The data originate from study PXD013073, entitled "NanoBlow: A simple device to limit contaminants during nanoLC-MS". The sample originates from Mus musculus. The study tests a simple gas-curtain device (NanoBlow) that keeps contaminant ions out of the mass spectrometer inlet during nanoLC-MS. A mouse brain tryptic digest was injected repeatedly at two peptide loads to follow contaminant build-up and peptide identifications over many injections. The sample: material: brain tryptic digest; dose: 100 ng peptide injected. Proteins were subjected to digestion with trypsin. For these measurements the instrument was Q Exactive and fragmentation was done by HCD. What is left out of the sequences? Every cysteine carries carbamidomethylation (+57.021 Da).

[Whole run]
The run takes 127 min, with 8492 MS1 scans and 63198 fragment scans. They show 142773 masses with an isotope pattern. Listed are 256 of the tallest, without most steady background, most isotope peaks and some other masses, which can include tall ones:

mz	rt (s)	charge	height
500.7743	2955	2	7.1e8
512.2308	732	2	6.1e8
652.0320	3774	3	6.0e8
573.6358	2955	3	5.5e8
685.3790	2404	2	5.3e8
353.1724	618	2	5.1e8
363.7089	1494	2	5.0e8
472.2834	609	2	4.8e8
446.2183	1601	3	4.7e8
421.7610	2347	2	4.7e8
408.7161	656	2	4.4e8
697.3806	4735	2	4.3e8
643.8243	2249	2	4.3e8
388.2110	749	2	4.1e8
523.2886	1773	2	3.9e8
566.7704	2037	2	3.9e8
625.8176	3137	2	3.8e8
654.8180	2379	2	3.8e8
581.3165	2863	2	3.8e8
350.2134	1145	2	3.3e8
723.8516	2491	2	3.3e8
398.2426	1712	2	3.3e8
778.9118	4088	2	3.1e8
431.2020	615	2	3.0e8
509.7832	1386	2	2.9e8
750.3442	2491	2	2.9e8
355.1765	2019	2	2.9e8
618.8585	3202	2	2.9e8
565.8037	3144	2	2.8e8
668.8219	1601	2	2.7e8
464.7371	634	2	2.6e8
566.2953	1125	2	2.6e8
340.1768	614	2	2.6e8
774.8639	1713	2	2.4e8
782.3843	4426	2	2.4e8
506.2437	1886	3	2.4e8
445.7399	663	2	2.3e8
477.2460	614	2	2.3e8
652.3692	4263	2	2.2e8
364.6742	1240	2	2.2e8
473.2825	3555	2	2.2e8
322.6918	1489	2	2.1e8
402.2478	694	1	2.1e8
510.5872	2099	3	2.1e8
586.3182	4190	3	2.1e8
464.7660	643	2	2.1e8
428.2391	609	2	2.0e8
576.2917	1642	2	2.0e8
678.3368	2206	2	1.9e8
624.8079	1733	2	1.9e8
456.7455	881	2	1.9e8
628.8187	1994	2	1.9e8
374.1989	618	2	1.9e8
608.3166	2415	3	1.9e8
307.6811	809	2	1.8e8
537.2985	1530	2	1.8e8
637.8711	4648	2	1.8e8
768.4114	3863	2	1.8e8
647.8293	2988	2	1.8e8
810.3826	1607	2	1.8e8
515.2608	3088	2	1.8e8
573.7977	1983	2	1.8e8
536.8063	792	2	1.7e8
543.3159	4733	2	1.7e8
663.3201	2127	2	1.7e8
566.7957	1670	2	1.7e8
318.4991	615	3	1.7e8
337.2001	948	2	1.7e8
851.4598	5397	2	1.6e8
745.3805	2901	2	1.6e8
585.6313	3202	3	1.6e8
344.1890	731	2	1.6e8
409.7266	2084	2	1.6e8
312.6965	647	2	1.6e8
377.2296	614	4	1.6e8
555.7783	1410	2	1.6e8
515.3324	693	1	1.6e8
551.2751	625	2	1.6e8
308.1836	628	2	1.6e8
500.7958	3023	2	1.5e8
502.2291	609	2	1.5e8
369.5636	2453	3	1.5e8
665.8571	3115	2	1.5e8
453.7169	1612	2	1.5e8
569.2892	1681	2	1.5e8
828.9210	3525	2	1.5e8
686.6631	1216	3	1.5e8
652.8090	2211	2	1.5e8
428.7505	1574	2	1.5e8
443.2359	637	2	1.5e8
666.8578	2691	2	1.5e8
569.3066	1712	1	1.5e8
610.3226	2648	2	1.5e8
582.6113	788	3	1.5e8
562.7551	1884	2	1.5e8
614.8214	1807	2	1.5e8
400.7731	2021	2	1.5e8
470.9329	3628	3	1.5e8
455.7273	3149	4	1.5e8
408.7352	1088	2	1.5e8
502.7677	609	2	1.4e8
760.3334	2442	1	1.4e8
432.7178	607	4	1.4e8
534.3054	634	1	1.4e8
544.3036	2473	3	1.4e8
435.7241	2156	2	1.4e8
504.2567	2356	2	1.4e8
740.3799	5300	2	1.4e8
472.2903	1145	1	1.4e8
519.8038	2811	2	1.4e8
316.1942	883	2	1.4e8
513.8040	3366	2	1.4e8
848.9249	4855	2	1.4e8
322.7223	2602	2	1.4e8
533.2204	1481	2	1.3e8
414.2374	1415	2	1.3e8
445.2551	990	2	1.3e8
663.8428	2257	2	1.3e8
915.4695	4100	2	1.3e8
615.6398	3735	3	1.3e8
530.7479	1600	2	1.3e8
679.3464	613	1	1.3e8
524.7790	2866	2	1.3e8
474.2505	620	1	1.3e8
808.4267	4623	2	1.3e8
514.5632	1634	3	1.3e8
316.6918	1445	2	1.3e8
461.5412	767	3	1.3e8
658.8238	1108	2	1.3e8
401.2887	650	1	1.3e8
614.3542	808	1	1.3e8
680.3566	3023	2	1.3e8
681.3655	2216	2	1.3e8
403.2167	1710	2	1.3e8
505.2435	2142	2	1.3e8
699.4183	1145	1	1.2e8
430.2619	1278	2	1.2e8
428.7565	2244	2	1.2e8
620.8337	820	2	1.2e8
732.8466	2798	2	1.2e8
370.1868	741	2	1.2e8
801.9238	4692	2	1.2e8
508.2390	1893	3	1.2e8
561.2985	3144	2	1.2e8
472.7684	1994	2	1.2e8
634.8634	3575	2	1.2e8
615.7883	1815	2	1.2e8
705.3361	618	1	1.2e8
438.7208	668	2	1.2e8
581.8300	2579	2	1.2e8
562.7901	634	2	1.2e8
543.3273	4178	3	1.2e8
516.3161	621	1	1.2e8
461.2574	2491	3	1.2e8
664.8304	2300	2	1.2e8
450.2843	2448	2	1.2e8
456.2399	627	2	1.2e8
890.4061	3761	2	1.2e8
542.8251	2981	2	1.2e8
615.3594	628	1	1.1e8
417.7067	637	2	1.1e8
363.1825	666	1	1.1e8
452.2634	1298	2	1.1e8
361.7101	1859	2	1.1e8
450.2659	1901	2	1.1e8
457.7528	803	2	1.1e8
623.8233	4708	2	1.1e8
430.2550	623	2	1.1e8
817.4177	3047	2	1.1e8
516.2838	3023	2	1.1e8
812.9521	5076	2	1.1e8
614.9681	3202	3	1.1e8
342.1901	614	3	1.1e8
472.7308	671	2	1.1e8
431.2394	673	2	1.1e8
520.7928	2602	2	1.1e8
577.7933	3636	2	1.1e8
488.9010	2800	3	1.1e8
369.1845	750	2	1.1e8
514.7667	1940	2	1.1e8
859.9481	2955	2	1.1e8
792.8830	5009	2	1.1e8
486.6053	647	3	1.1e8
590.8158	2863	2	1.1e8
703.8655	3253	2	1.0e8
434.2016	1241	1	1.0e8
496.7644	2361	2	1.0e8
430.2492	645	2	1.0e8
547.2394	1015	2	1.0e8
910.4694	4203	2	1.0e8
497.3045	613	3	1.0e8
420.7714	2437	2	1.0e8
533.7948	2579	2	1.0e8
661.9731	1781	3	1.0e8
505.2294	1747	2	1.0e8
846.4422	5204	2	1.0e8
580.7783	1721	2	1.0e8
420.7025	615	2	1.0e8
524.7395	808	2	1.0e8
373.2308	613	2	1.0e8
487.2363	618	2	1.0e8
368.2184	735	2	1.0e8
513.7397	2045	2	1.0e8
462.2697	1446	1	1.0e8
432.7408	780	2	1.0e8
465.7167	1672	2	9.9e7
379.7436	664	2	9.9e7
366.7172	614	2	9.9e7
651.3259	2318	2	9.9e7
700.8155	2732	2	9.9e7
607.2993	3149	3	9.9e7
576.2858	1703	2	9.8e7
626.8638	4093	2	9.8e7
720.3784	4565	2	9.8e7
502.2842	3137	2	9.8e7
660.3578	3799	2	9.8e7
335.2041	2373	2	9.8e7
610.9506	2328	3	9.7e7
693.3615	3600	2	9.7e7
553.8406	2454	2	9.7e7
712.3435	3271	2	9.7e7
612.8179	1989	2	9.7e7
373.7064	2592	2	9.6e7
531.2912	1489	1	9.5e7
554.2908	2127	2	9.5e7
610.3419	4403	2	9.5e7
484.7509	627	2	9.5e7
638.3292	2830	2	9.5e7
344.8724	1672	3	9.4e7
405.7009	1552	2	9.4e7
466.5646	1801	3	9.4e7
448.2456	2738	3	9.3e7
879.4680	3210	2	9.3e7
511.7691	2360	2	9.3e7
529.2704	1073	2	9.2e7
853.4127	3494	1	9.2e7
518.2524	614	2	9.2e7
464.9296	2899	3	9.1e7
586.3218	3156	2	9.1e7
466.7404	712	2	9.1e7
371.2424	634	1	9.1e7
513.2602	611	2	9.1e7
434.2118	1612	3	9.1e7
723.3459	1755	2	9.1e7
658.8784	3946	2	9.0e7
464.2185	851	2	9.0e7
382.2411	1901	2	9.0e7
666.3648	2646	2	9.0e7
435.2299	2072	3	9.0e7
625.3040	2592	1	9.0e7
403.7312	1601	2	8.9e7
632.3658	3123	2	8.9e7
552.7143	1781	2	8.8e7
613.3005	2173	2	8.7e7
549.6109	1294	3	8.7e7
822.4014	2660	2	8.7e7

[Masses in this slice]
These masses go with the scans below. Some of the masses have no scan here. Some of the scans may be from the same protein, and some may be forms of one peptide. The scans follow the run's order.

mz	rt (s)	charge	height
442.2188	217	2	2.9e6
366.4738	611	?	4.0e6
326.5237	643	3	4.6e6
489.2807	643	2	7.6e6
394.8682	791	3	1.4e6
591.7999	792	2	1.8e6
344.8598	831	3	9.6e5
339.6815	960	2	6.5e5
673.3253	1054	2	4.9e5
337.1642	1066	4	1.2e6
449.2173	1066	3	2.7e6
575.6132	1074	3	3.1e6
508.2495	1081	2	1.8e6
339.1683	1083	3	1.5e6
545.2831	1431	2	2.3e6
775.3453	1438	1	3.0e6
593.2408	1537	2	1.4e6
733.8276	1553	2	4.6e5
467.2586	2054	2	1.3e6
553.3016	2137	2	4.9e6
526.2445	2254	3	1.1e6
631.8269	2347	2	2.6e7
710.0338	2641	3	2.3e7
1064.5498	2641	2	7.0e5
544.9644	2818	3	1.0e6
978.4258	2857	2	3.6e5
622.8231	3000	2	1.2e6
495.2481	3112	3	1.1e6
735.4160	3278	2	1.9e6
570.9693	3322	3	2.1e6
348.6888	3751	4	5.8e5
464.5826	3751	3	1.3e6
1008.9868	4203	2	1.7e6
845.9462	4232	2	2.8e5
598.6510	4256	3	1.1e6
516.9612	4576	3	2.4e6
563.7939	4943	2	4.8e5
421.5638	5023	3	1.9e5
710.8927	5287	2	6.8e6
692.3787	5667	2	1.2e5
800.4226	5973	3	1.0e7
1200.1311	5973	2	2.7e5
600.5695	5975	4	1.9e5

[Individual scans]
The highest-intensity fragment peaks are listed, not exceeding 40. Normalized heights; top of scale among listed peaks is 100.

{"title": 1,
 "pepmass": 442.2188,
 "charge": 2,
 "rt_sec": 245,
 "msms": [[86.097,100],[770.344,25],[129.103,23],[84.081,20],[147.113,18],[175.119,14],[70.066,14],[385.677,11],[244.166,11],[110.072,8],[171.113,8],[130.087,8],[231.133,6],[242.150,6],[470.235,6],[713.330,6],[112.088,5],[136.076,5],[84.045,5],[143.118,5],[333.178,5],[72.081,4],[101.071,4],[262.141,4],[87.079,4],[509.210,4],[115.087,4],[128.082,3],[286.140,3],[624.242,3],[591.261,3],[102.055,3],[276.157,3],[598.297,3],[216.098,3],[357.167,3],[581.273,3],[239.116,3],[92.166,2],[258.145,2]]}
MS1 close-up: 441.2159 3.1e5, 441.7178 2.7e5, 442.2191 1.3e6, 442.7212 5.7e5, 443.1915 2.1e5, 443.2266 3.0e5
Putative peptide: LGDQHADK [almost certain]
From: Amphiphysin (Amph, Q7TQF7)
Labelled peaks: 84.045 (imm Q-NH3) | 84.081 (imm K-NH3) | 86.097 (imm L/I) | 101.071 (imm Q) | 110.072 (imm H) | 129.103 (y1-H2O) | 130.087 (y1-NH3) | 143.118 (a2) | 147.113 (y1) | 171.113 (b2) | 258.145 (a3) | 262.141 (y2) | 286.140 (b3) | 333.178 (y3) | 357.167 (y6++) | 385.677 (y7++) | 470.235 (y4) | 581.273 (y5-NH3) | 598.297 (y5) | 713.330 (y6) | 770.344 (y7)

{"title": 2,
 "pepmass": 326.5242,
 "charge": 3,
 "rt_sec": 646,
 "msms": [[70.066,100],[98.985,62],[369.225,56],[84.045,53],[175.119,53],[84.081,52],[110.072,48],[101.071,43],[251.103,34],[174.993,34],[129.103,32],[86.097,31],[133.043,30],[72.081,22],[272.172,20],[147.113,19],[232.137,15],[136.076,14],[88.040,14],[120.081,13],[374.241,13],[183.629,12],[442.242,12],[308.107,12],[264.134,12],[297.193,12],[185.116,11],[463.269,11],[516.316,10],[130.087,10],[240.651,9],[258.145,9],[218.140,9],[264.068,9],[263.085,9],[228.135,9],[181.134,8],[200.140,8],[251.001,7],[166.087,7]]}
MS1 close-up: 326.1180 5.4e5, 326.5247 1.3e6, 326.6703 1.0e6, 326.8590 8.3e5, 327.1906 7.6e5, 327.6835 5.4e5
Putative peptide: KAPPSQPPR [almost certain]
From: Contactin-1 (Cntn1, P12960)
Labelled peaks: 70.066 (imm P) | 84.045 (imm Q-NH3) | 84.081 (imm K-NH3) | 101.071 (imm Q) | 175.119 (y1) | 185.116 (y3++) | 200.140 (b2) | 232.137 (b5-H2O++) | 272.172 (y2) | 297.193 (b3) | 369.225 (y3) | 463.269 (b5-H2O)

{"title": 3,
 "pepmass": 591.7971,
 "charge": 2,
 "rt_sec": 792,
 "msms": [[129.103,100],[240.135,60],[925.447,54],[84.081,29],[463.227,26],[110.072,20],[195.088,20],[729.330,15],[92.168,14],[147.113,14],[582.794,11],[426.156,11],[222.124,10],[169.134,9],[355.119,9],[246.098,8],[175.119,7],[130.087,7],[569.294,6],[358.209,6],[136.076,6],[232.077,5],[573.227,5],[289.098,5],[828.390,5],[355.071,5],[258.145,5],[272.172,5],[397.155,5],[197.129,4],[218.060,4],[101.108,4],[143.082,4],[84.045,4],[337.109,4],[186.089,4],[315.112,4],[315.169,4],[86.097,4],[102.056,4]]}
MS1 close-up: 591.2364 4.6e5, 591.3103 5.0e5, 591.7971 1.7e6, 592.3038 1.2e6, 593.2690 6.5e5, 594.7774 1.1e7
Putative peptide: EKPVCGTTYK [almost certain]
From: Caprin-1 (Caprin1, Q60865)
Labelled peaks: 84.045 (imm E-H2O) | 84.081 (imm K-NH3) | 101.108 (imm K) | 102.056 (a1) | 129.103 (y1-H2O) | 130.087 (y1-NH3) | 136.076 (imm Y) | 147.113 (y1) | 169.134 (internal PV-CO) | 197.129 (internal PV) | 218.060 (internal CG) | 240.135 (b2-H2O) | 258.145 (b2) | 463.227 (y8++) | 569.294 (y5) | 582.794 (prec-H2O++) | 729.330 (y6) | 828.390 (y7) | 925.447 (y8)

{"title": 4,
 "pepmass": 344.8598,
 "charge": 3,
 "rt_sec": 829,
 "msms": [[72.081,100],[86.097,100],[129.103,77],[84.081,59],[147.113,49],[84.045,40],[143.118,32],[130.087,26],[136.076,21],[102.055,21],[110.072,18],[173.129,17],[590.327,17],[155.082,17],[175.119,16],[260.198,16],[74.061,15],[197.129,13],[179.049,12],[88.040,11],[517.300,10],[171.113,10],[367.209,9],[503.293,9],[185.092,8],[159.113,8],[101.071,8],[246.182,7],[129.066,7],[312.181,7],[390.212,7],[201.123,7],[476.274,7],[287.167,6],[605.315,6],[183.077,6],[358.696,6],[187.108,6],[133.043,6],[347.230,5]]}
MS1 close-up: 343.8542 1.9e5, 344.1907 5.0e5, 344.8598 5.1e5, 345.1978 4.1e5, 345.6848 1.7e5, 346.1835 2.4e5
Putative peptide: EAVKEESIK [almost certain]
From: Dynamin-like GTPase OPA1, mitochondrial (Opa1, P58281)
Labelled peaks: 72.081 (imm V) | 74.061 (y1++) | 84.045 (imm E-H2O) | 84.081 (imm K-NH3) | 86.097 (imm L/I) | 102.055 (a1) | 129.103 (y1-H2O) | 130.087 (y1-NH3) | 143.118 (internal AV-CO) | 147.113 (y1) | 171.113 (internal AV) | 173.129 (internal SI-CO) | 183.077 (b2-H2O) | 201.123 (internal SI) | 260.198 (y2) | 347.230 (y3) | 358.696 (y6-NH3++) | 367.209 (y6++) | 476.274 (y4) | 605.315 (y5)

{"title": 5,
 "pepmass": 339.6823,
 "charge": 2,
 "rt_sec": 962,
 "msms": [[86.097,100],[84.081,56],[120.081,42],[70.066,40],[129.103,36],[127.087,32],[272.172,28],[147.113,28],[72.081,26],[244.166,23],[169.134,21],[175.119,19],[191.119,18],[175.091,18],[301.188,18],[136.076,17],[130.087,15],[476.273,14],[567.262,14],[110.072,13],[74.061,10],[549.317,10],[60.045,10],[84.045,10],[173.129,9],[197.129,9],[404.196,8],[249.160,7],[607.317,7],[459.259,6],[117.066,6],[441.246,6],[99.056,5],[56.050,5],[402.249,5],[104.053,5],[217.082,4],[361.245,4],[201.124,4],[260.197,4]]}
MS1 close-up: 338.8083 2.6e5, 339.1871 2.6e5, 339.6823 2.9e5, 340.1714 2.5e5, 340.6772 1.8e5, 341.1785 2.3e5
Putative peptide: VGGGFGGK [about even]
From: Aldehyde oxidase 2 (Aox2, Q5SGK3), if the peptide is right
Labelled peaks: 72.081 (imm V) | 84.081 (imm K-NH3) | 120.081 (imm F) | 129.103 (a2) | 130.087 (y1-NH3) | 147.113 (y1)

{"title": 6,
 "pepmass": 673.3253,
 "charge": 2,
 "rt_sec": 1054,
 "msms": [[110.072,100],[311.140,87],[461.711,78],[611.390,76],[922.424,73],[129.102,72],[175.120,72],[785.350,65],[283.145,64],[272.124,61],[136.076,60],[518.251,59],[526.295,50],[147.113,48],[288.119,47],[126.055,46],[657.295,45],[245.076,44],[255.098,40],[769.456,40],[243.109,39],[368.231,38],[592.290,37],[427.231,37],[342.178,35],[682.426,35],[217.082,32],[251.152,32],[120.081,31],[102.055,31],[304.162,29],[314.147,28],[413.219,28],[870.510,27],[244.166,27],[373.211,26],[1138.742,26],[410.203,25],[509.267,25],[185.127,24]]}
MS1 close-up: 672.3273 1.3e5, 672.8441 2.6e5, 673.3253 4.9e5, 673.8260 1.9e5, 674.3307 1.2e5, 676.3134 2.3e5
Putative peptide: YFLHQSHEER [almost certain]
From: Ferritin heavy chain (Fth1, P09528)
Labelled peaks: 102.055 (imm E) | 110.072 (imm H) | 120.081 (imm F) | 136.076 (imm Y) | 175.120 (y1) | 251.152 (internal LH) | 283.145 (a2) | 304.162 (y2) | 311.140 (b2) | 461.711 (y7++) | 518.251 (y8++) | 657.295 (y5) | 785.350 (y6) | 922.424 (y7)

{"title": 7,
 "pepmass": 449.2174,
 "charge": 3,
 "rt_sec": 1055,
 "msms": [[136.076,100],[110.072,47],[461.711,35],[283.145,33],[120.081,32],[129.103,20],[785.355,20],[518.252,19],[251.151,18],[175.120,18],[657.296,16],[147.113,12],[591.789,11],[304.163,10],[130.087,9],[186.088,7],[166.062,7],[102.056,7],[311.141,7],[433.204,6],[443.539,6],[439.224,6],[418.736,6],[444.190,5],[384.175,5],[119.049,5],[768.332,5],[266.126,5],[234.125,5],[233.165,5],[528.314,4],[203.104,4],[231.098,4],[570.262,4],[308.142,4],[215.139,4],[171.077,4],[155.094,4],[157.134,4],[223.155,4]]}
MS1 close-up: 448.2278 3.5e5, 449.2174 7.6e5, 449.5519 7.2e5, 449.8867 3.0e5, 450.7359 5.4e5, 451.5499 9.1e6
Same neutral mass as scan 6, at another charge and at about the same time. Shared peaks include scan 6's b2, y1, y2, y5, y6, y7++ and y8++.
Putative peptide: YFLHQSHEER [almost certain]
From: Ferritin heavy chain (Fth1, P09528)
Labelled peaks: 102.056 (imm E) | 110.072 (imm H) | 120.081 (imm F) | 136.076 (imm Y) | 175.120 (y1) | 223.155 (internal LH-CO) | 251.151 (internal LH) | 266.126 (internal HQ) | 283.145 (a2) | 304.163 (y2) | 308.142 (y7+++) | 311.141 (b2) | 384.175 (y6-H2O++) | 433.204 (y3) | 443.539 (prec-NH3+++) | 461.711 (y7++) | 518.252 (y8++) | 570.262 (y4) | 591.789 (y9++) | 657.296 (y5) | 768.332 (y6-NH3) | 785.355 (y6)

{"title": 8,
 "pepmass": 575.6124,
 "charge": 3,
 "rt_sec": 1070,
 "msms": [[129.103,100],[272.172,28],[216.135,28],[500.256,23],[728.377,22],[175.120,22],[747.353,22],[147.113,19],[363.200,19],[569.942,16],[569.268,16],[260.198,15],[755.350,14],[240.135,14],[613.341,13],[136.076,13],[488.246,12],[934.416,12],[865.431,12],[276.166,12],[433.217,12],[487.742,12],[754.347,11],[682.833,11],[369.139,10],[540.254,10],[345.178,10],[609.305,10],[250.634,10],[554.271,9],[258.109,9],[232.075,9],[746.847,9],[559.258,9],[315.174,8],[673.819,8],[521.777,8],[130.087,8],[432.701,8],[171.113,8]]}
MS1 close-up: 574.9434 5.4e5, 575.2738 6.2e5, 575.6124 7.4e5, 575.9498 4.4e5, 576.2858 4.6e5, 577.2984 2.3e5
Putative peptide: no confident match

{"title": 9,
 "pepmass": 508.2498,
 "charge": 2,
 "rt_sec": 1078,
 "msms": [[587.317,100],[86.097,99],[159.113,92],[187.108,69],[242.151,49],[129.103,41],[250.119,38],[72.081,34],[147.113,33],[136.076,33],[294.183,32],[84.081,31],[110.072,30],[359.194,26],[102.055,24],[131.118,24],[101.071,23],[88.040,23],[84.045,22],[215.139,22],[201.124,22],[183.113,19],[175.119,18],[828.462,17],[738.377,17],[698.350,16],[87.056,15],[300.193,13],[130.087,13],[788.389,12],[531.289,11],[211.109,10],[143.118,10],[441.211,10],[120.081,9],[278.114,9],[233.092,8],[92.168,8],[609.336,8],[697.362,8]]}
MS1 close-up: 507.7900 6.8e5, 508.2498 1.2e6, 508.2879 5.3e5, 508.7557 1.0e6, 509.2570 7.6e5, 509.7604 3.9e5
Putative peptide: NYELHPDK [almost certain]
From: Cathepsin D (Ctsd, P18242)
Labelled peaks: 84.045 (imm E-H2O) | 84.081 (imm K-NH3) | 86.097 (imm L/I) | 87.056 (a1) | 88.040 (imm D) | 102.055 (imm E) | 110.072 (imm H) | 129.103 (y1-H2O) | 130.087 (y1-NH3) | 136.076 (imm Y) | 147.113 (y1) | 250.119 (a2) | 278.114 (b2) | 359.194 (y3) | 609.336 (y5) | 738.377 (y6)

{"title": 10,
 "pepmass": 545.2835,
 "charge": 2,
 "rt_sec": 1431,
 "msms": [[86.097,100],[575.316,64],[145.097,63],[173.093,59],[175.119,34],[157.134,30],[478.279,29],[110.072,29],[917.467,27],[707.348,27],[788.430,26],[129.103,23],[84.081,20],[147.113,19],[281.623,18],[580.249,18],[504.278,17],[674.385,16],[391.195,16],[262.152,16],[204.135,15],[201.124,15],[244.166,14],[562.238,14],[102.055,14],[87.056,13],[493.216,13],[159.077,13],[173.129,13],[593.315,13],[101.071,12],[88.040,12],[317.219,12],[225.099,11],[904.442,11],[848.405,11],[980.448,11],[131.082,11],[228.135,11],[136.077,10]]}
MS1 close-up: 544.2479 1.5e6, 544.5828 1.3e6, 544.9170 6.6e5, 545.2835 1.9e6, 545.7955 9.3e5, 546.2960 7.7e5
Putative peptide: TAENVAIESR [almost certain]
From: SH3 and multiple ankyrin repeat domains protein 2 (Shank2, Q80Z38)
Labelled peaks: 86.097 (imm L/I) | 87.056 (imm N) | 102.055 (imm E) | 145.097 (a2) | 173.093 (b2) | 175.119 (y1) | 262.152 (y2) | 391.195 (y3) | 504.278 (y4) | 575.316 (y5) | 674.385 (y6) | 788.430 (y7) | 917.467 (y8)

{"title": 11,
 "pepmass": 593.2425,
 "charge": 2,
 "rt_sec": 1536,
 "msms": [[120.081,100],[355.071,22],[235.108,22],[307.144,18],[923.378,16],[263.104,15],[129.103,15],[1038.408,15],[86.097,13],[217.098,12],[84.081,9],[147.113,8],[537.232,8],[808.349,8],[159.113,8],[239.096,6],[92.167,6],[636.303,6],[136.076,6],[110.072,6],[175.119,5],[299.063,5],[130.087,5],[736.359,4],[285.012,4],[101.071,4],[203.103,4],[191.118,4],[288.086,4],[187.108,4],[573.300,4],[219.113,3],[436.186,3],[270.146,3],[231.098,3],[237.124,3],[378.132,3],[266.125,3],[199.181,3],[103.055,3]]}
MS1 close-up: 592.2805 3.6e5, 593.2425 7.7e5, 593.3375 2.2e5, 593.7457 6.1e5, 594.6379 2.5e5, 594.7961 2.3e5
Putative peptide: FDDGDVTECK [almost certain]
From: Ubiquitin carboxyl-terminal hydrolase 9X (Usp9x, P70398) (or a close relative)
Labelled peaks: 84.081 (imm K-NH3) | 120.081 (imm F) | 129.103 (y1-H2O) | 130.087 (y1-NH3) | 147.113 (y1) | 203.103 (internal TE-CO) | 231.098 (internal TE) | 235.108 (a2) | 263.104 (b2) | 288.086 (internal DDG) | 307.144 (y2) | 378.132 (b3) | 436.186 (y3) | 537.232 (y4) | 636.303 (y5) | 808.349 (y7) | 923.378 (y8) | 1038.408 (y9)

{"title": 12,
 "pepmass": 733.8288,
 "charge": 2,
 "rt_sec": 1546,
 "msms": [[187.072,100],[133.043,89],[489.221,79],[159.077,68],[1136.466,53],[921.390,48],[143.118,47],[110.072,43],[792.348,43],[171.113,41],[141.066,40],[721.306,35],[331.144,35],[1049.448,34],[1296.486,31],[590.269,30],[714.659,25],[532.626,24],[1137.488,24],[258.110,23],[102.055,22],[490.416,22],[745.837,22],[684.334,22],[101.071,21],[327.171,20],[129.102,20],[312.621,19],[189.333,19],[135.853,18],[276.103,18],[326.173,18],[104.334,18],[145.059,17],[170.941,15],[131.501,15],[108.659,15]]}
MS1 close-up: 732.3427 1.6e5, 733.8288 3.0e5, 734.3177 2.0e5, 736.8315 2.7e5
Putative peptide: AVCSQEAMTGPCR [highly likely]
From: Amyloid beta precursor like protein 2 (Cdebp, Q61482)
Labelled peaks: 101.071 (imm Q) | 102.055 (imm E) | 133.043 (imm C(cam)) | 143.118 (a2) | 171.113 (b2) | 331.144 (b3) | 489.221 (y4) | 590.269 (y5) | 721.306 (y6) | 792.348 (y7) | 921.390 (y8) | 1049.448 (y9)

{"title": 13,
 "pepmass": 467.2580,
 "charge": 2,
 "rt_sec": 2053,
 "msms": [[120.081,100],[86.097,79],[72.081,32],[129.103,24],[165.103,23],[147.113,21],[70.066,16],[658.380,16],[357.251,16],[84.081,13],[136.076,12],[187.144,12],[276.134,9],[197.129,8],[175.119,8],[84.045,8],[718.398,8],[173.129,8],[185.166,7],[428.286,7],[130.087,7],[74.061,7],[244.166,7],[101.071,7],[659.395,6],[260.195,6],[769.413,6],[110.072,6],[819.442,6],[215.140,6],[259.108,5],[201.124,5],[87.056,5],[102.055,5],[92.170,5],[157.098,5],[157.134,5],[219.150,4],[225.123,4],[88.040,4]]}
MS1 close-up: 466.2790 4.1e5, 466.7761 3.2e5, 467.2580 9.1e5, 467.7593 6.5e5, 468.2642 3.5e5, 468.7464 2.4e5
Putative peptide: FQTEAPLK [almost certain]
From: Calcium-transporting ATPase (Atp2b4, E9Q828)
Labelled peaks: 70.066 (imm P) | 74.061 (imm T) | 84.045 (imm E-H2O) | 84.081 (imm K-NH3) | 86.097 (imm L/I) | 101.071 (imm Q) | 102.055 (imm E) | 120.081 (imm F) | 129.103 (y1-H2O) | 130.087 (y1-NH3) | 147.113 (y1) | 259.108 (b2-NH3) | 260.195 (y2) | 276.134 (b2) | 357.251 (y3) | 428.286 (y4) | 658.380 (y6) | 769.413 (y7-NH3)

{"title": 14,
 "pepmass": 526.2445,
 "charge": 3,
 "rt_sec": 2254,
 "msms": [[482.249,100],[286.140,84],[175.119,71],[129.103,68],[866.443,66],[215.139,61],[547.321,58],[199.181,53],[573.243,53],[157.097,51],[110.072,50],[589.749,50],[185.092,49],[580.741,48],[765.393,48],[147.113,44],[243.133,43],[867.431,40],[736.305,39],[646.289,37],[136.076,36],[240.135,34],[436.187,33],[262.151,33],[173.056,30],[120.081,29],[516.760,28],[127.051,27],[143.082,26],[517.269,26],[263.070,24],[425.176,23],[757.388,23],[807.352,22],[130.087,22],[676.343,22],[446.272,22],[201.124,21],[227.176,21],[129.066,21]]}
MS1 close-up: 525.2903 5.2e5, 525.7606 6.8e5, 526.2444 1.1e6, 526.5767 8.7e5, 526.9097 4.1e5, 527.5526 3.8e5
Putative peptide: GDLLEGANAYHCEK [almost certain]
From: Ubiquitin carboxyl-terminal hydrolase 9X (Usp9x, P70398) (or a close relative)
Labelled peaks: 110.072 (imm H) | 129.103 (y1-H2O) | 130.087 (y1-NH3) | 136.076 (imm Y) | 147.113 (y1) | 173.056 (b2) | 286.140 (b3) | 436.187 (y3) | 573.243 (y4) | 580.741 (y10-H2O++) | 589.749 (y10++) | 646.289 (y11++) | 736.305 (y5) | 807.352 (y6)

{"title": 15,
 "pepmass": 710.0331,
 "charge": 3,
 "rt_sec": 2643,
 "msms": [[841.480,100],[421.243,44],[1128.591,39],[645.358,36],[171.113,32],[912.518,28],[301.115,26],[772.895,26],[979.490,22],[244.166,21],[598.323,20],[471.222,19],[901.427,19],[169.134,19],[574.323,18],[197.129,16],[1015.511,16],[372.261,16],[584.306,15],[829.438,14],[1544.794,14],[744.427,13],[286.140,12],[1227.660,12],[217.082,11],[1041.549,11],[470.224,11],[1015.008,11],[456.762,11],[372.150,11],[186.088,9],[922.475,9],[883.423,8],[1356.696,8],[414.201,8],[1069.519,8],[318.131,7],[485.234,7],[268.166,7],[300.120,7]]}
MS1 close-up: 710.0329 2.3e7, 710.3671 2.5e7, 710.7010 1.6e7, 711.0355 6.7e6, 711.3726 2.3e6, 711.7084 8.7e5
Putative peptide: VADGQISTEVSEAPVASDKPK [almost certain]
From: Sodium- and chloride-dependent GABA transporter 1 (Slc6a1, P31648)
Labelled peaks: 169.134 (internal PV-CO) | 171.113 (b2) | 186.088 (internal GQ) | 197.129 (internal PV) | 217.082 (internal SE) | 244.166 (y2) | 268.166 (internal APV) | 286.140 (b3) | 300.120 (internal STE-H2O) | 301.115 (internal DGQ) | 318.131 (internal STE) | 372.150 (internal ADGQ) | 372.261 (y3) | 414.201 (internal DGQI) | 421.243 (y8++) | 456.762 (y9++) | 470.224 (internal PVASD) | 471.222 (b5) | 574.323 (y5) | 584.306 (b6) | 598.323 (internal PVASDK) | 645.358 (y6) | 744.427 (y7) | 772.895 (y15++) | 829.438 (y16++) | 841.480 (y8) | 883.423 (b9-H2O) | 901.427 (b9) | 912.518 (y9) | 979.490 (y19++) | 1015.008 (y20++) | 1015.511 (y20++ iso1) | 1069.519 (b11-H2O) | 1128.591 (y11) | 1227.660 (y12) | 1356.696 (y13) | 1544.794 (y15)

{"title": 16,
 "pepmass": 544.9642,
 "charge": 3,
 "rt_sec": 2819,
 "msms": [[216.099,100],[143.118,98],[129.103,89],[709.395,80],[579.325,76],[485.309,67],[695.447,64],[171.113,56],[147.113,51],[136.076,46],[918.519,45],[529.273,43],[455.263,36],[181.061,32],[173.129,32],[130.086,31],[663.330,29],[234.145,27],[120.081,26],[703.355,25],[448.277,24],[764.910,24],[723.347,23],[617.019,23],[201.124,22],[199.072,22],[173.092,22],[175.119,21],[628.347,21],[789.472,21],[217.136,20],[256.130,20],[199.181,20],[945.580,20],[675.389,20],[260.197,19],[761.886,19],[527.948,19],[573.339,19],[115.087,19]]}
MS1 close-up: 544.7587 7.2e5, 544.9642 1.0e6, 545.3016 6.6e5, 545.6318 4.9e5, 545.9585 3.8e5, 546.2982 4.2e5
Putative peptide: SQGSQAELHPLPQLK [almost certain]
From: Serine/threonine-protein phosphatase 2A 56 kDa regulatory subunit alpha isoform (Ppp2r5a, Q6PD03)
Labelled peaks: 129.103 (y1-H2O) | 130.086 (y1-NH3) | 147.113 (y1) | 199.072 (b2-NH3) | 216.099 (b2) | 260.197 (y2) | 485.309 (y4) | 573.339 (y10++) | 695.447 (y6) | 709.395 (y13++) | 764.910 (y14-NH3++)

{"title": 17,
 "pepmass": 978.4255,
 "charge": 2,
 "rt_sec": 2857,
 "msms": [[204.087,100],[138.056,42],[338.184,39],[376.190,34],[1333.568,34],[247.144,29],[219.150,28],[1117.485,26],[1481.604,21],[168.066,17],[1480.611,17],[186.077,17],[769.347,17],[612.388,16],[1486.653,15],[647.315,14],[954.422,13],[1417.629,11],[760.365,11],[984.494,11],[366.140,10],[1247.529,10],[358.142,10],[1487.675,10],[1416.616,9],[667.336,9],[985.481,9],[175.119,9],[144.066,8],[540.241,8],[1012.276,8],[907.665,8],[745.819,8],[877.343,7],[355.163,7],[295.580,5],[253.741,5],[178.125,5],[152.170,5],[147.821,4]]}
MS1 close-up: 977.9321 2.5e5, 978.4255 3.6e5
Putative peptide: FVEVM(+15.99)SEYNATQSDYR via the M+1 peak [highly likely]
From: Syntaxin-1A (Stx1a, O35526)
Labelled peaks: 175.119 (y1) | 219.150 (a2) | 247.144 (b2) | 338.184 (y2) | 376.190 (b3) | 540.241 (y4) | 769.347 (y6) | 954.422 (y8) | 1117.485 (y9) | 1333.568 (y11) | 1480.611 (y12) | 1481.604 (y12 iso1)

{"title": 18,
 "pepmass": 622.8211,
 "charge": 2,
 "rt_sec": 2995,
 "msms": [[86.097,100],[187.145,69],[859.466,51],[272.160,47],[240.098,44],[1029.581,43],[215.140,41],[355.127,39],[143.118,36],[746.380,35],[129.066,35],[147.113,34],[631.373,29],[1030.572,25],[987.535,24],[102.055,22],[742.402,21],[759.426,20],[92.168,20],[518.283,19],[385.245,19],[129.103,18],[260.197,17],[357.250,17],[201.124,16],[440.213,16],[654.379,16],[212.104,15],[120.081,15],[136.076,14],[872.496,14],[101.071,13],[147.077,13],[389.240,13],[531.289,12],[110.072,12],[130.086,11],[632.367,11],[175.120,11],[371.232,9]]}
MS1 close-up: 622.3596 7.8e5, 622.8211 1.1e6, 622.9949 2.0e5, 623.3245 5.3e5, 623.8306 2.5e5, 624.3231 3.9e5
Putative peptide: EQDLQLEELK [almost certain]
From: General vesicular transport factor p115 (Uso1, Q9Z1Z0)
Labelled peaks: 86.097 (imm L/I) | 101.071 (imm Q) | 102.055 (a1) | 129.103 (y1-H2O) | 130.086 (y1-NH3) | 147.113 (y1) | 240.098 (b2-H2O) | 260.197 (y2) | 355.127 (b3-H2O) | 371.232 (y3-H2O) | 389.240 (y3) | 518.283 (y4) | 631.373 (y5) | 742.402 (y6-NH3) | 759.426 (y6) | 987.535 (y8)
Probable second peptide in the scan: TLGIISQASTPR/2 at m/z 622.36, with 175.120 (y1) | 215.140 (b2) | 272.160 (b3) | 385.245 (b4) | 531.289 (y5) | 746.380 (y7) | 859.466 (y8)

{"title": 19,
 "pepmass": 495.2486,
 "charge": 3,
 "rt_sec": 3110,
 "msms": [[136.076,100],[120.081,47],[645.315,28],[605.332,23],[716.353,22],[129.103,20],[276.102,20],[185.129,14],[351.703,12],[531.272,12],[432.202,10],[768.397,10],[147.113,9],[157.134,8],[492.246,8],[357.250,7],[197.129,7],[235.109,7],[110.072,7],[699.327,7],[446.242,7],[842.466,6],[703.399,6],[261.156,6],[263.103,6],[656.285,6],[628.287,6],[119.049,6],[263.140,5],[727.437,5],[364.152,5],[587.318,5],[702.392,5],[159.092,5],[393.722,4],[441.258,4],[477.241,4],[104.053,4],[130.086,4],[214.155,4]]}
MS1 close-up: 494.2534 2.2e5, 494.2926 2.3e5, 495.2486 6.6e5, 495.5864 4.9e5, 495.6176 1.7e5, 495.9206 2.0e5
Putative peptide: KTFDLYANVRPC [almost certain]
From: Isocitrate dehydrogenase [NAD] subunit alpha, mitochondrial (Idh3a, Q9D6R2)
Labelled peaks: 120.081 (imm F) | 136.076 (imm Y) | 235.109 (internal YA) | 263.103 (internal FD) | 276.102 (y2) | 364.152 (internal TFD) | 432.202 (y3) | 441.258 (internal ANVR) | 477.241 (b8++) | 492.246 (b4) | 531.272 (y4) | 587.318 (b5-H2O) | 605.332 (b5) | 628.287 (y5-NH3) | 645.315 (y5) | 699.327 (y6-NH3) | 716.353 (y6) | 768.397 (b6)

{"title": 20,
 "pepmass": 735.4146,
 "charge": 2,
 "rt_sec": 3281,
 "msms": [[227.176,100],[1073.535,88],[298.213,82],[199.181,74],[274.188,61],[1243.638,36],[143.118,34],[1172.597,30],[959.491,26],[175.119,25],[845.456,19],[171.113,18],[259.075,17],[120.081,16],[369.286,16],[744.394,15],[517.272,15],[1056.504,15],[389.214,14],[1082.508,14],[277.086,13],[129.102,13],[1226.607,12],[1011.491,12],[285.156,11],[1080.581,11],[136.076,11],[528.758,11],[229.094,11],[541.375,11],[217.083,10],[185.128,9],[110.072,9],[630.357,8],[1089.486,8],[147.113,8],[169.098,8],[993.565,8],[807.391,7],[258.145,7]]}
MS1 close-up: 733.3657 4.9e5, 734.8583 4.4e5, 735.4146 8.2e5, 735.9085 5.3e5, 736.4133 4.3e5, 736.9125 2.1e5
Putative peptide: LLAVNNTNLQDVR [almost certain]
From: Disks large homolog 3 (Dlg3, P70175)
Labelled peaks: 143.118 (internal AV-CO) | 171.113 (internal AV) | 175.119 (y1) | 185.128 (internal LA) | 199.181 (a2) | 227.176 (b2) | 229.094 (internal NN) | 274.188 (y2) | 285.156 (internal AVN) | 298.213 (b3) | 389.214 (y3) | 517.272 (y4) | 528.758 (y9-NH3++) | 630.357 (y5) | 744.394 (y6) | 845.456 (y7) | 959.491 (y8) | 1056.504 (y9-NH3) | 1073.535 (y9) | 1172.597 (y10) | 1226.607 (y11-NH3) | 1243.638 (y11)

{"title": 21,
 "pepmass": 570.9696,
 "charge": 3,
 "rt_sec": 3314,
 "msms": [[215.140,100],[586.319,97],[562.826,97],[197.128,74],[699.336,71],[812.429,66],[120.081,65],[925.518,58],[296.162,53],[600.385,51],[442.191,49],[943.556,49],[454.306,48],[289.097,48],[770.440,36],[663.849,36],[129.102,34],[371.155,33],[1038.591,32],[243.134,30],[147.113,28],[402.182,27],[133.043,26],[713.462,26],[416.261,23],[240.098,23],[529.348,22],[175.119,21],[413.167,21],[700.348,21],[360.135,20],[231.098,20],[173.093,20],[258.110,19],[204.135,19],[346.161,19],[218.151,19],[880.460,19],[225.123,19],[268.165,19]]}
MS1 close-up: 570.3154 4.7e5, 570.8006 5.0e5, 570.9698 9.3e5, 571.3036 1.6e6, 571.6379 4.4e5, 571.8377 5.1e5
Putative peptide: ELAACQLLISQHEAK [almost certain]
From: Kinesin heavy chain isoform 5C (Kif5c, P28738)
Labelled peaks: 129.102 (y1-H2O) | 133.043 (imm C(cam)) | 147.113 (y1) | 215.140 (a2) | 218.151 (y2) | 225.123 (b2-H2O) | 243.134 (b2) | 296.162 (b3-H2O) | 360.135 (internal ACQ) | 402.182 (internal CQL) | 663.849 (y11++) | 699.336 (y6) | 812.429 (y7) | 925.518 (y8) | 1038.591 (y9)

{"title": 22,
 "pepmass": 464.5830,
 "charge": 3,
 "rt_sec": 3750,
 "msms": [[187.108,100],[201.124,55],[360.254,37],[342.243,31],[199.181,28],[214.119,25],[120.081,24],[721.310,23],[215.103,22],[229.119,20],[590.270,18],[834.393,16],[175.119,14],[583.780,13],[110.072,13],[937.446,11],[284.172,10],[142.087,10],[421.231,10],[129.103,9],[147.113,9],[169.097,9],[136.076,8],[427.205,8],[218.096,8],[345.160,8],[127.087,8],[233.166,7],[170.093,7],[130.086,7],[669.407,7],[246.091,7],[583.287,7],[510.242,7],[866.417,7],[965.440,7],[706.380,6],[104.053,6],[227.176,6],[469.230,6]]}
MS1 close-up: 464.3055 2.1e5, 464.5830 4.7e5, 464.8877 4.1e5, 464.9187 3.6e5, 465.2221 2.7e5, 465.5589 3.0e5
Putative peptide: ILDIACWVHHK [almost certain]
From: Cathepsin D (Ctsd, P18242)
Labelled peaks: 110.072 (imm H) | 129.103 (y1-H2O) | 130.086 (y1-NH3) | 147.113 (y1) | 199.181 (a2) | 227.176 (b2) | 284.172 (y2) | 421.231 (y3) | 469.230 (y7++) | 583.287 (y9++) | 706.380 (y5) | 866.417 (y6) | 937.446 (y7)

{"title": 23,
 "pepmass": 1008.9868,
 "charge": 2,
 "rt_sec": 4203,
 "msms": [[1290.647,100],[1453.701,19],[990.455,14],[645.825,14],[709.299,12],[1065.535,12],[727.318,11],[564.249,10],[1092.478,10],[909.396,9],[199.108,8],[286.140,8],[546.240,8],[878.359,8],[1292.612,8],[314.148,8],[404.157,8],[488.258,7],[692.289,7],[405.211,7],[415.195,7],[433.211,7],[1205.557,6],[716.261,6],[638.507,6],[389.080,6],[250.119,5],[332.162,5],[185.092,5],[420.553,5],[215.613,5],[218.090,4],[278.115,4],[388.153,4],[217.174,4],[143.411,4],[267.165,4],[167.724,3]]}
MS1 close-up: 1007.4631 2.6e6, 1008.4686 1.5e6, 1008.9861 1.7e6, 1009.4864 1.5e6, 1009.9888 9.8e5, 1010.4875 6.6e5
Putative peptide: TPSFMYPQGTSSSQMVLR [highly likely]
From: Neurofascin (Nfasc, Q810U3)
Labelled peaks: 185.092 (internal PS) | 199.108 (b2) | 286.140 (b3) | 314.148 (internal PSF-H2O) | 332.162 (internal PSF) | 405.211 (a4) | 415.195 (b4-H2O) | 433.211 (b4) | 546.240 (b5-H2O) | 564.249 (b5) | 645.825 (y12++) | 709.299 (b6-H2O) | 727.318 (b6) | 1065.535 (y10) | 1092.478 (b10-H2O) | 1290.647 (y12) | 1453.701 (y13)

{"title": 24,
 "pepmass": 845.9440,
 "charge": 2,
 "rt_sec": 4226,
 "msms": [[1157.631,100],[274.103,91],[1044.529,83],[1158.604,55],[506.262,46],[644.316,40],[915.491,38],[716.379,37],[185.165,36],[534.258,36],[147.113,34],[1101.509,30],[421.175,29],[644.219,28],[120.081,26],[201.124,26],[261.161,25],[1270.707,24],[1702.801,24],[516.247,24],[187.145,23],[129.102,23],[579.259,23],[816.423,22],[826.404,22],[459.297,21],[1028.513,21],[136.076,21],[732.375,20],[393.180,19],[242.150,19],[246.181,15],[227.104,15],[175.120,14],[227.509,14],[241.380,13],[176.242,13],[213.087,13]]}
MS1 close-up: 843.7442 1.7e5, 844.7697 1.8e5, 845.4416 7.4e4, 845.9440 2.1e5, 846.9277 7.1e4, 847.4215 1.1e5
Putative peptide: TGDFLIEVNNENVVK [almost certain]
From: SH3 and multiple ankyrin repeat domains protein 2 (Shank2, Q80Z38)
Labelled peaks: 120.081 (imm F) | 129.102 (y1-H2O) | 147.113 (y1) | 246.181 (y2) | 261.161 (internal FL) | 274.103 (b3) | 393.180 (a4) | 421.175 (b4) | 459.297 (y4) | 506.262 (a5) | 516.247 (b5-H2O) | 534.258 (b5) | 816.423 (y7) | 915.491 (y8) | 1044.529 (y9) | 1157.631 (y10) | 1270.707 (y11)

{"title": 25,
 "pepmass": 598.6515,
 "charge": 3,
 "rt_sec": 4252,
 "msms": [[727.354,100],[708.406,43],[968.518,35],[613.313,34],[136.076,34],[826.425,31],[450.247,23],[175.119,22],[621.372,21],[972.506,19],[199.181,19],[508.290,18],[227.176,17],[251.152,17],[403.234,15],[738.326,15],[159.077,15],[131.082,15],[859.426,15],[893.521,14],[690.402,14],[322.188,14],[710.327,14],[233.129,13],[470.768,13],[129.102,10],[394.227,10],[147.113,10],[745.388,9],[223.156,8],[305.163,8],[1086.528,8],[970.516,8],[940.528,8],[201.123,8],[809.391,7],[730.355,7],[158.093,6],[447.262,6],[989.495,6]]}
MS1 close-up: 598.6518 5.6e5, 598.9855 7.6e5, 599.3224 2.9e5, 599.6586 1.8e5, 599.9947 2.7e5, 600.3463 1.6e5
Putative peptide: SAVLHLSPYVNYQFR [almost certain]
From: Neurofascin (Nfasc, Q810U3)
Labelled peaks: 131.082 (a2) | 136.076 (imm Y) | 158.093 (y1-NH3) | 159.077 (b2) | 175.119 (y1) | 201.123 (internal LS) | 223.156 (internal LH-CO) | 251.152 (internal LH) | 305.163 (y2-NH3) | 322.188 (y2) | 394.227 (b8-H2O++) | 403.234 (b8++) | 450.247 (y3) | 508.290 (b5) | 613.313 (y4) | 621.372 (b6) | 690.402 (b7-H2O) | 708.406 (b7) | 710.327 (y5-NH3) | 727.354 (y5) | 809.391 (y6-NH3) | 826.425 (y6) | 940.528 (a9) | 968.518 (b9) | 989.495 (y7)

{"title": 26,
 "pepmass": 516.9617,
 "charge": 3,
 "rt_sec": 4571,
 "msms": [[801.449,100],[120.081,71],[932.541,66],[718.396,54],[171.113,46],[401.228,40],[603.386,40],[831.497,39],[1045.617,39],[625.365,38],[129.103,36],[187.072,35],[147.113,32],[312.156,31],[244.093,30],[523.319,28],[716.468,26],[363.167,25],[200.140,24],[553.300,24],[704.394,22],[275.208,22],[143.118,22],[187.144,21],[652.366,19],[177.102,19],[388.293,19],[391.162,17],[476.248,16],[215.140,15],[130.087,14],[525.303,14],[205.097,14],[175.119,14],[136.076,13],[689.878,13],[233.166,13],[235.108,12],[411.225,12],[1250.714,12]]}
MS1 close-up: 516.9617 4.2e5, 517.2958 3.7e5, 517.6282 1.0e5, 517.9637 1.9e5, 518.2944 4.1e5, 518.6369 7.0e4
Putative peptide: IGEGFLTDLSQLKK [almost certain]
From: Glycogen phosphorylase, brain form (Pygb, Q8CI94)
Labelled peaks: 120.081 (imm F) | 129.103 (y1-H2O) | 130.087 (y1-NH3) | 143.118 (a2) | 147.113 (y1) | 171.113 (b2) | 177.102 (internal GF-CO) | 187.072 (internal GE) | 187.144 (internal LT-CO) | 205.097 (internal GF) | 215.140 (internal LT) | 244.093 (internal GEG) | 275.208 (y2) | 388.293 (y3) | 391.162 (internal GEGF) | 523.319 (y9++) | 603.386 (y5) | 625.365 (y11++) | 689.878 (y12++) | 716.468 (y6) | 718.396 (y13++) | 831.497 (y7) | 932.541 (y8)

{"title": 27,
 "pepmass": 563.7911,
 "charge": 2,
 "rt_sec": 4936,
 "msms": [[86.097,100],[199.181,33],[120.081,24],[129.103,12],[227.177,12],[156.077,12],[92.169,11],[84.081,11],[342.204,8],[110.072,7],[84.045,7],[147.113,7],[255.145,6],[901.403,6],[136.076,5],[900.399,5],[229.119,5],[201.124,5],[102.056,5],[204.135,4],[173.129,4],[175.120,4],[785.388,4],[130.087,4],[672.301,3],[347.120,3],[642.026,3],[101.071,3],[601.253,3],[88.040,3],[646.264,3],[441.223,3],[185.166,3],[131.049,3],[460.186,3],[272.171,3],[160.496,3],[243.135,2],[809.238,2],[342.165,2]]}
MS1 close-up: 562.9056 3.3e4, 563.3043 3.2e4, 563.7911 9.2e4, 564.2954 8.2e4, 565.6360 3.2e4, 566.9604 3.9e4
Relative to scan 22, the neutral mass is about 265.16 Da lighter. Shared peaks include that scan's b2. Moved by the same mass: scan 22's y3 to 156.077 (y1 here), y5 to 441.223 (y3 here), y6 to 601.253 (y4 here), y7 to 672.301 (y5 here).
Putative peptide: ILDIACWVH [almost certain]
From: Cathepsin D (Ctsd, P18242)
Labelled peaks: 86.097 (imm L/I) | 88.040 (imm D) | 110.072 (imm H) | 156.077 (y1) | 199.181 (a2) | 201.124 (internal LD-CO) | 227.177 (b2) | 229.119 (internal LD) | 255.145 (y2) | 342.204 (b3) | 347.120 (internal CW) | 441.223 (y3) | 460.186 (internal DIAC) | 601.253 (y4) | 672.301 (y5) | 785.388 (y6) | 900.399 (y7) | 901.403 (y7 iso1)

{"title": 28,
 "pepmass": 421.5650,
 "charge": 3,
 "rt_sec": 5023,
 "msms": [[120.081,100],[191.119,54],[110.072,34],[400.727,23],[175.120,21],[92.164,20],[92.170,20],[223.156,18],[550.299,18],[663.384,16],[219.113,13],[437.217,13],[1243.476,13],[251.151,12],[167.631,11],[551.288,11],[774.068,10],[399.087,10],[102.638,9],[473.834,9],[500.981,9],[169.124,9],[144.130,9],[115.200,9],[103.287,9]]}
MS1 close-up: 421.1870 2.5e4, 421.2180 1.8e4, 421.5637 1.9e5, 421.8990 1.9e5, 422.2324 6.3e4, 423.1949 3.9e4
Putative peptide: AFPFHIIFDR [almost certain]
From: Guanylate cyclase soluble subunit beta-1 (Gucy1b1, O54865)
Labelled peaks: 110.072 (imm H) | 120.081 (imm F) | 175.120 (y1) | 191.119 (a2) | 219.113 (b2) | 223.156 (internal HI-CO) | 251.151 (internal HI) | 400.727 (y6++) | 437.217 (y3) | 550.299 (y4) | 663.384 (y5)

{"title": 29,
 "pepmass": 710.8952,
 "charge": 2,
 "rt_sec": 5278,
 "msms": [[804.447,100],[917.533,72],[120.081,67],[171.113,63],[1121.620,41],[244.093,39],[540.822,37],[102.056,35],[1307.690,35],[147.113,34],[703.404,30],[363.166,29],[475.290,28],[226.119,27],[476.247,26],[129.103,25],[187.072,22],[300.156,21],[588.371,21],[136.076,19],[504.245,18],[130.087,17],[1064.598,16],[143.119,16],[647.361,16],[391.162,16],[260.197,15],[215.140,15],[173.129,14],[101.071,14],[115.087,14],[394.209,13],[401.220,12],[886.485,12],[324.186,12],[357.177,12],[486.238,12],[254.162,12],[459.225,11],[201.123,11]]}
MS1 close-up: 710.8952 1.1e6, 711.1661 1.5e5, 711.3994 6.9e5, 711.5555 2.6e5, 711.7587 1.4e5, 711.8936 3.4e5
Compared with scan 26, this peptide measures about 128.09 Da lighter. The peaks in common include that scan's b2 and y1. Moved by the same mass: that scan's y3 to 260.197 (y2 here), y5 to 475.290 (y4 here), y6 to 588.371 (y5 here), y7 to 703.404 (y6 here), y8 to 804.447 (y7 here).
Putative peptide: IGEGFLTDLSQLK [almost certain]
From: Glycogen phosphorylase, brain form (Pygb, Q8CI94)
Labelled peaks: 101.071 (imm Q) | 102.056 (imm E) | 120.081 (imm F) | 129.103 (y1-H2O) | 130.087 (y1-NH3) | 143.119 (a2) | 147.113 (y1) | 171.113 (b2) | 173.129 (internal LS-CO) | 187.072 (internal GE) | 201.123 (internal LS) | 215.140 (internal LT) | 244.093 (internal GEG) | 260.197 (y2) | 300.156 (b3) | 357.177 (b4) | 391.162 (internal GEGF) | 394.209 (y7-NH3++) | 475.290 (y4) | 476.247 (a5) | 486.238 (b5-H2O) | 504.245 (b5) | 588.371 (y5) | 703.404 (y6) | 804.447 (y7) | 917.533 (y8) | 1064.598 (y9) | 1121.620 (y10) | 1307.690 (y12)

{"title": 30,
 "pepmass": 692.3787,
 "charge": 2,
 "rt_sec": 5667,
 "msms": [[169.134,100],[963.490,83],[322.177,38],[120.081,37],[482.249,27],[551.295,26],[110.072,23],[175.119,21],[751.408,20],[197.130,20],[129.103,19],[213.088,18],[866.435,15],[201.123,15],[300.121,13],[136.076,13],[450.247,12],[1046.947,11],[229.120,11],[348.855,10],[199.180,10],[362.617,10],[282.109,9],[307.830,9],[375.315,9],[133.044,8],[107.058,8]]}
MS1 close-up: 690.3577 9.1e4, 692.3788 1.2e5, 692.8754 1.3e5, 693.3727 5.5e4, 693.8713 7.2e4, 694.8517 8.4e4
Putative peptide: (-17.03)-QLPVPDSITGFAR [highly likely]
From: CDGSH iron-sulfur domain-containing protein 2 (Cisd2, Q9CQB5)
Labelled peaks: 120.081 (imm F) | 175.119 (y1) | 197.130 (a2) | 201.123 (internal SI) | 213.088 (internal PD) | 282.109 (internal PDS-H2O) | 300.121 (internal PDS) | 322.177 (b3) | 450.247 (y4) | 482.249 (y9++) | 551.295 (y5) | 751.408 (y7) | 866.435 (y8) | 963.490 (y9)

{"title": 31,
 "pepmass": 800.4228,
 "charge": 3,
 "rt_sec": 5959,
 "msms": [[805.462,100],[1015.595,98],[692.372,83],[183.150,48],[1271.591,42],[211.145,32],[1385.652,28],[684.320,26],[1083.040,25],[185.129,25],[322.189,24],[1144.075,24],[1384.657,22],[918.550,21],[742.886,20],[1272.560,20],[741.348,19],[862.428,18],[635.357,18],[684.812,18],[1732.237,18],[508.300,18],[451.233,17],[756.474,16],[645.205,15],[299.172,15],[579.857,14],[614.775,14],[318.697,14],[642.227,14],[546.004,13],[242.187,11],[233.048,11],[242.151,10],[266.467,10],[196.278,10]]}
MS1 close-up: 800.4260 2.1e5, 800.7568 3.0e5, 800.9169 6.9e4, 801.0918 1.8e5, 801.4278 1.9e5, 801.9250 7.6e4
Putative peptide: IANDNSLNHEYLPILGLAEFR [highly likely]
From: Aspartate aminotransferase, cytoplasmic (Got1, P05201)
Labelled peaks: 183.150 (internal LP-CO) | 185.129 (b2) | 211.145 (internal LP) | 242.151 (internal GLA) | 299.172 (b3) | 322.189 (y2) | 451.233 (y3) | 508.300 (y9++) | 635.357 (y5) | 684.320 (b12-NH3++) | 692.372 (y6) | 741.348 (b13++) | 805.462 (y7) | 918.550 (y8) | 1015.595 (y9) | 1384.657 (b12) | 1385.652 (b12 iso1)

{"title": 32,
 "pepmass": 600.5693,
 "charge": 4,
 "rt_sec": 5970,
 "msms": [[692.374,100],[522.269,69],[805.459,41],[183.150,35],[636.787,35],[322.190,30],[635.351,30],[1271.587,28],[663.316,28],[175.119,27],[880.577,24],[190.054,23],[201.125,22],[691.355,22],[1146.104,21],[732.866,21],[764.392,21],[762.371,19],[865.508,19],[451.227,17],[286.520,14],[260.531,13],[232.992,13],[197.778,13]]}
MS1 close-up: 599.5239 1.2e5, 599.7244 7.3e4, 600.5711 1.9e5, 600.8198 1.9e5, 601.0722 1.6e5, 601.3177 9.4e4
The same neutral mass as scan 31, in a different charge state and at about the same time. Recurring here: that scan's y2, y3, y5, y6 and y7.
Putative peptide: IANDNSLNHEYLPILGLAEFR [highly likely]
From: Aspartate aminotransferase, cytoplasmic (Got1, P05201)
Labelled peaks: 175.119 (y1) | 201.125 (internal SL) | 322.190 (y2) | 451.227 (y3) | 522.269 (y4) | 635.351 (y5) | 692.374 (y6) | 805.459 (y7)

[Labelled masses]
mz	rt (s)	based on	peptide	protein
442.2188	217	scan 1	LGDQHADK	Amph
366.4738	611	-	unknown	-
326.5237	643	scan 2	KAPPSQPPR	Cntn1
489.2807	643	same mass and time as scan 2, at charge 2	KAPPSQPPR	Cntn1
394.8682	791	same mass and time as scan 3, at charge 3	EKPVCGTTYK	Caprin1
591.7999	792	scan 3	EKPVCGTTYK	Caprin1
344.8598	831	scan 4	EAVKEESIK	Opa1
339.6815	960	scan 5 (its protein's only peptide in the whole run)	VGGGFGGK (uncertain)	Aox2, if the peptide is right (rests on one peptide)
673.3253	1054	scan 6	YFLHQSHEER	Fth1
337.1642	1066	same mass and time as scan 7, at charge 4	YFLHQSHEER	Fth1
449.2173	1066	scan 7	YFLHQSHEER	Fth1
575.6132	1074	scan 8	unknown	-
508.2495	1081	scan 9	NYELHPDK	Ctsd
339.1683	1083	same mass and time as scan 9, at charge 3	NYELHPDK	Ctsd
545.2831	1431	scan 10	TAENVAIESR	Shank2
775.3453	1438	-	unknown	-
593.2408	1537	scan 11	FDDGDVTECK	Usp9x (or a close relative)
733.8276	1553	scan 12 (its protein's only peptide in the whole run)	AVCSQEAMTGPCR	Cdebp (rests on one peptide)
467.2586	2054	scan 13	FQTEAPLK	Atp2b4
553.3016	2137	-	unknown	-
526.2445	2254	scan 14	GDLLEGANAYHCEK	Usp9x (or a close relative)
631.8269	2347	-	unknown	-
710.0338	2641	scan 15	VADGQISTEVSEAPVASDKPK	Slc6a1
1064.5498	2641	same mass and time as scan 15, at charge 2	VADGQISTEVSEAPVASDKPK	Slc6a1
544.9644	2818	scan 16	SQGSQAELHPLPQLK	Ppp2r5a
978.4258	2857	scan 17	FVEVM(+15.99)SEYNATQSDYR via the M+1 peak	Stx1a
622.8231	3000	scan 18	EQDLQLEELK	Uso1
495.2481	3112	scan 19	KTFDLYANVRPC	Idh3a
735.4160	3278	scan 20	LLAVNNTNLQDVR	Dlg3
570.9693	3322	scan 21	ELAACQLLISQHEAK	Kif5c
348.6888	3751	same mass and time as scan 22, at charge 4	ILDIACWVHHK	Ctsd
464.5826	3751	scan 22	ILDIACWVHHK	Ctsd
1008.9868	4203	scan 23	TPSFMYPQGTSSSQMVLR	Nfasc
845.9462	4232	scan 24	TGDFLIEVNNENVVK	Shank2
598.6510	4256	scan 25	SAVLHLSPYVNYQFR	Nfasc
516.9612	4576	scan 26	IGEGFLTDLSQLKK	Pygb
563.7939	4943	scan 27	ILDIACWVH	Ctsd
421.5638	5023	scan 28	AFPFHIIFDR	Gucy1b1
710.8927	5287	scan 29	IGEGFLTDLSQLK	Pygb
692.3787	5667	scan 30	(-17.03)-QLPVPDSITGFAR	Cisd2
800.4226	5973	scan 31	IANDNSLNHEYLPILGLAEFR	Got1
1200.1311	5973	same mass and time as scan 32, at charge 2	IANDNSLNHEYLPILGLAEFR	Got1
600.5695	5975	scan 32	IANDNSLNHEYLPILGLAEFR	Got1

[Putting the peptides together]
- Scans 9, 22 and 27: 3 peptides of Cathepsin D (Ctsd, P18242). These scans cover residues 112-122 and 344-351 of its 410 residues.
- Scans 10 and 24: 2 peptides of SH3 and multiple ankyrin repeat domains protein 2 (Shank2, Q80Z38). These scans cover residues 302-316 and 409-418 of its 1476 residues.
- Scans 11 and 14: 2 peptides of Ubiquitin carboxyl-terminal hydrolase 9X (Usp9x, P70398). These scans cover residues 1760-1773 and 1900-1909 of its 2559 residues. Each could also come from a close relative.
- Scans 23 and 25: 2 peptides of Neurofascin (Nfasc, Q810U3). These scans cover residues 243-260 and 687-701 of its 1240 residues.
- Scans 26 and 29: 2 peptides of Glycogen phosphorylase, brain form (Pygb, Q8CI94). These scans cover residues 508-521 of its 843 residues.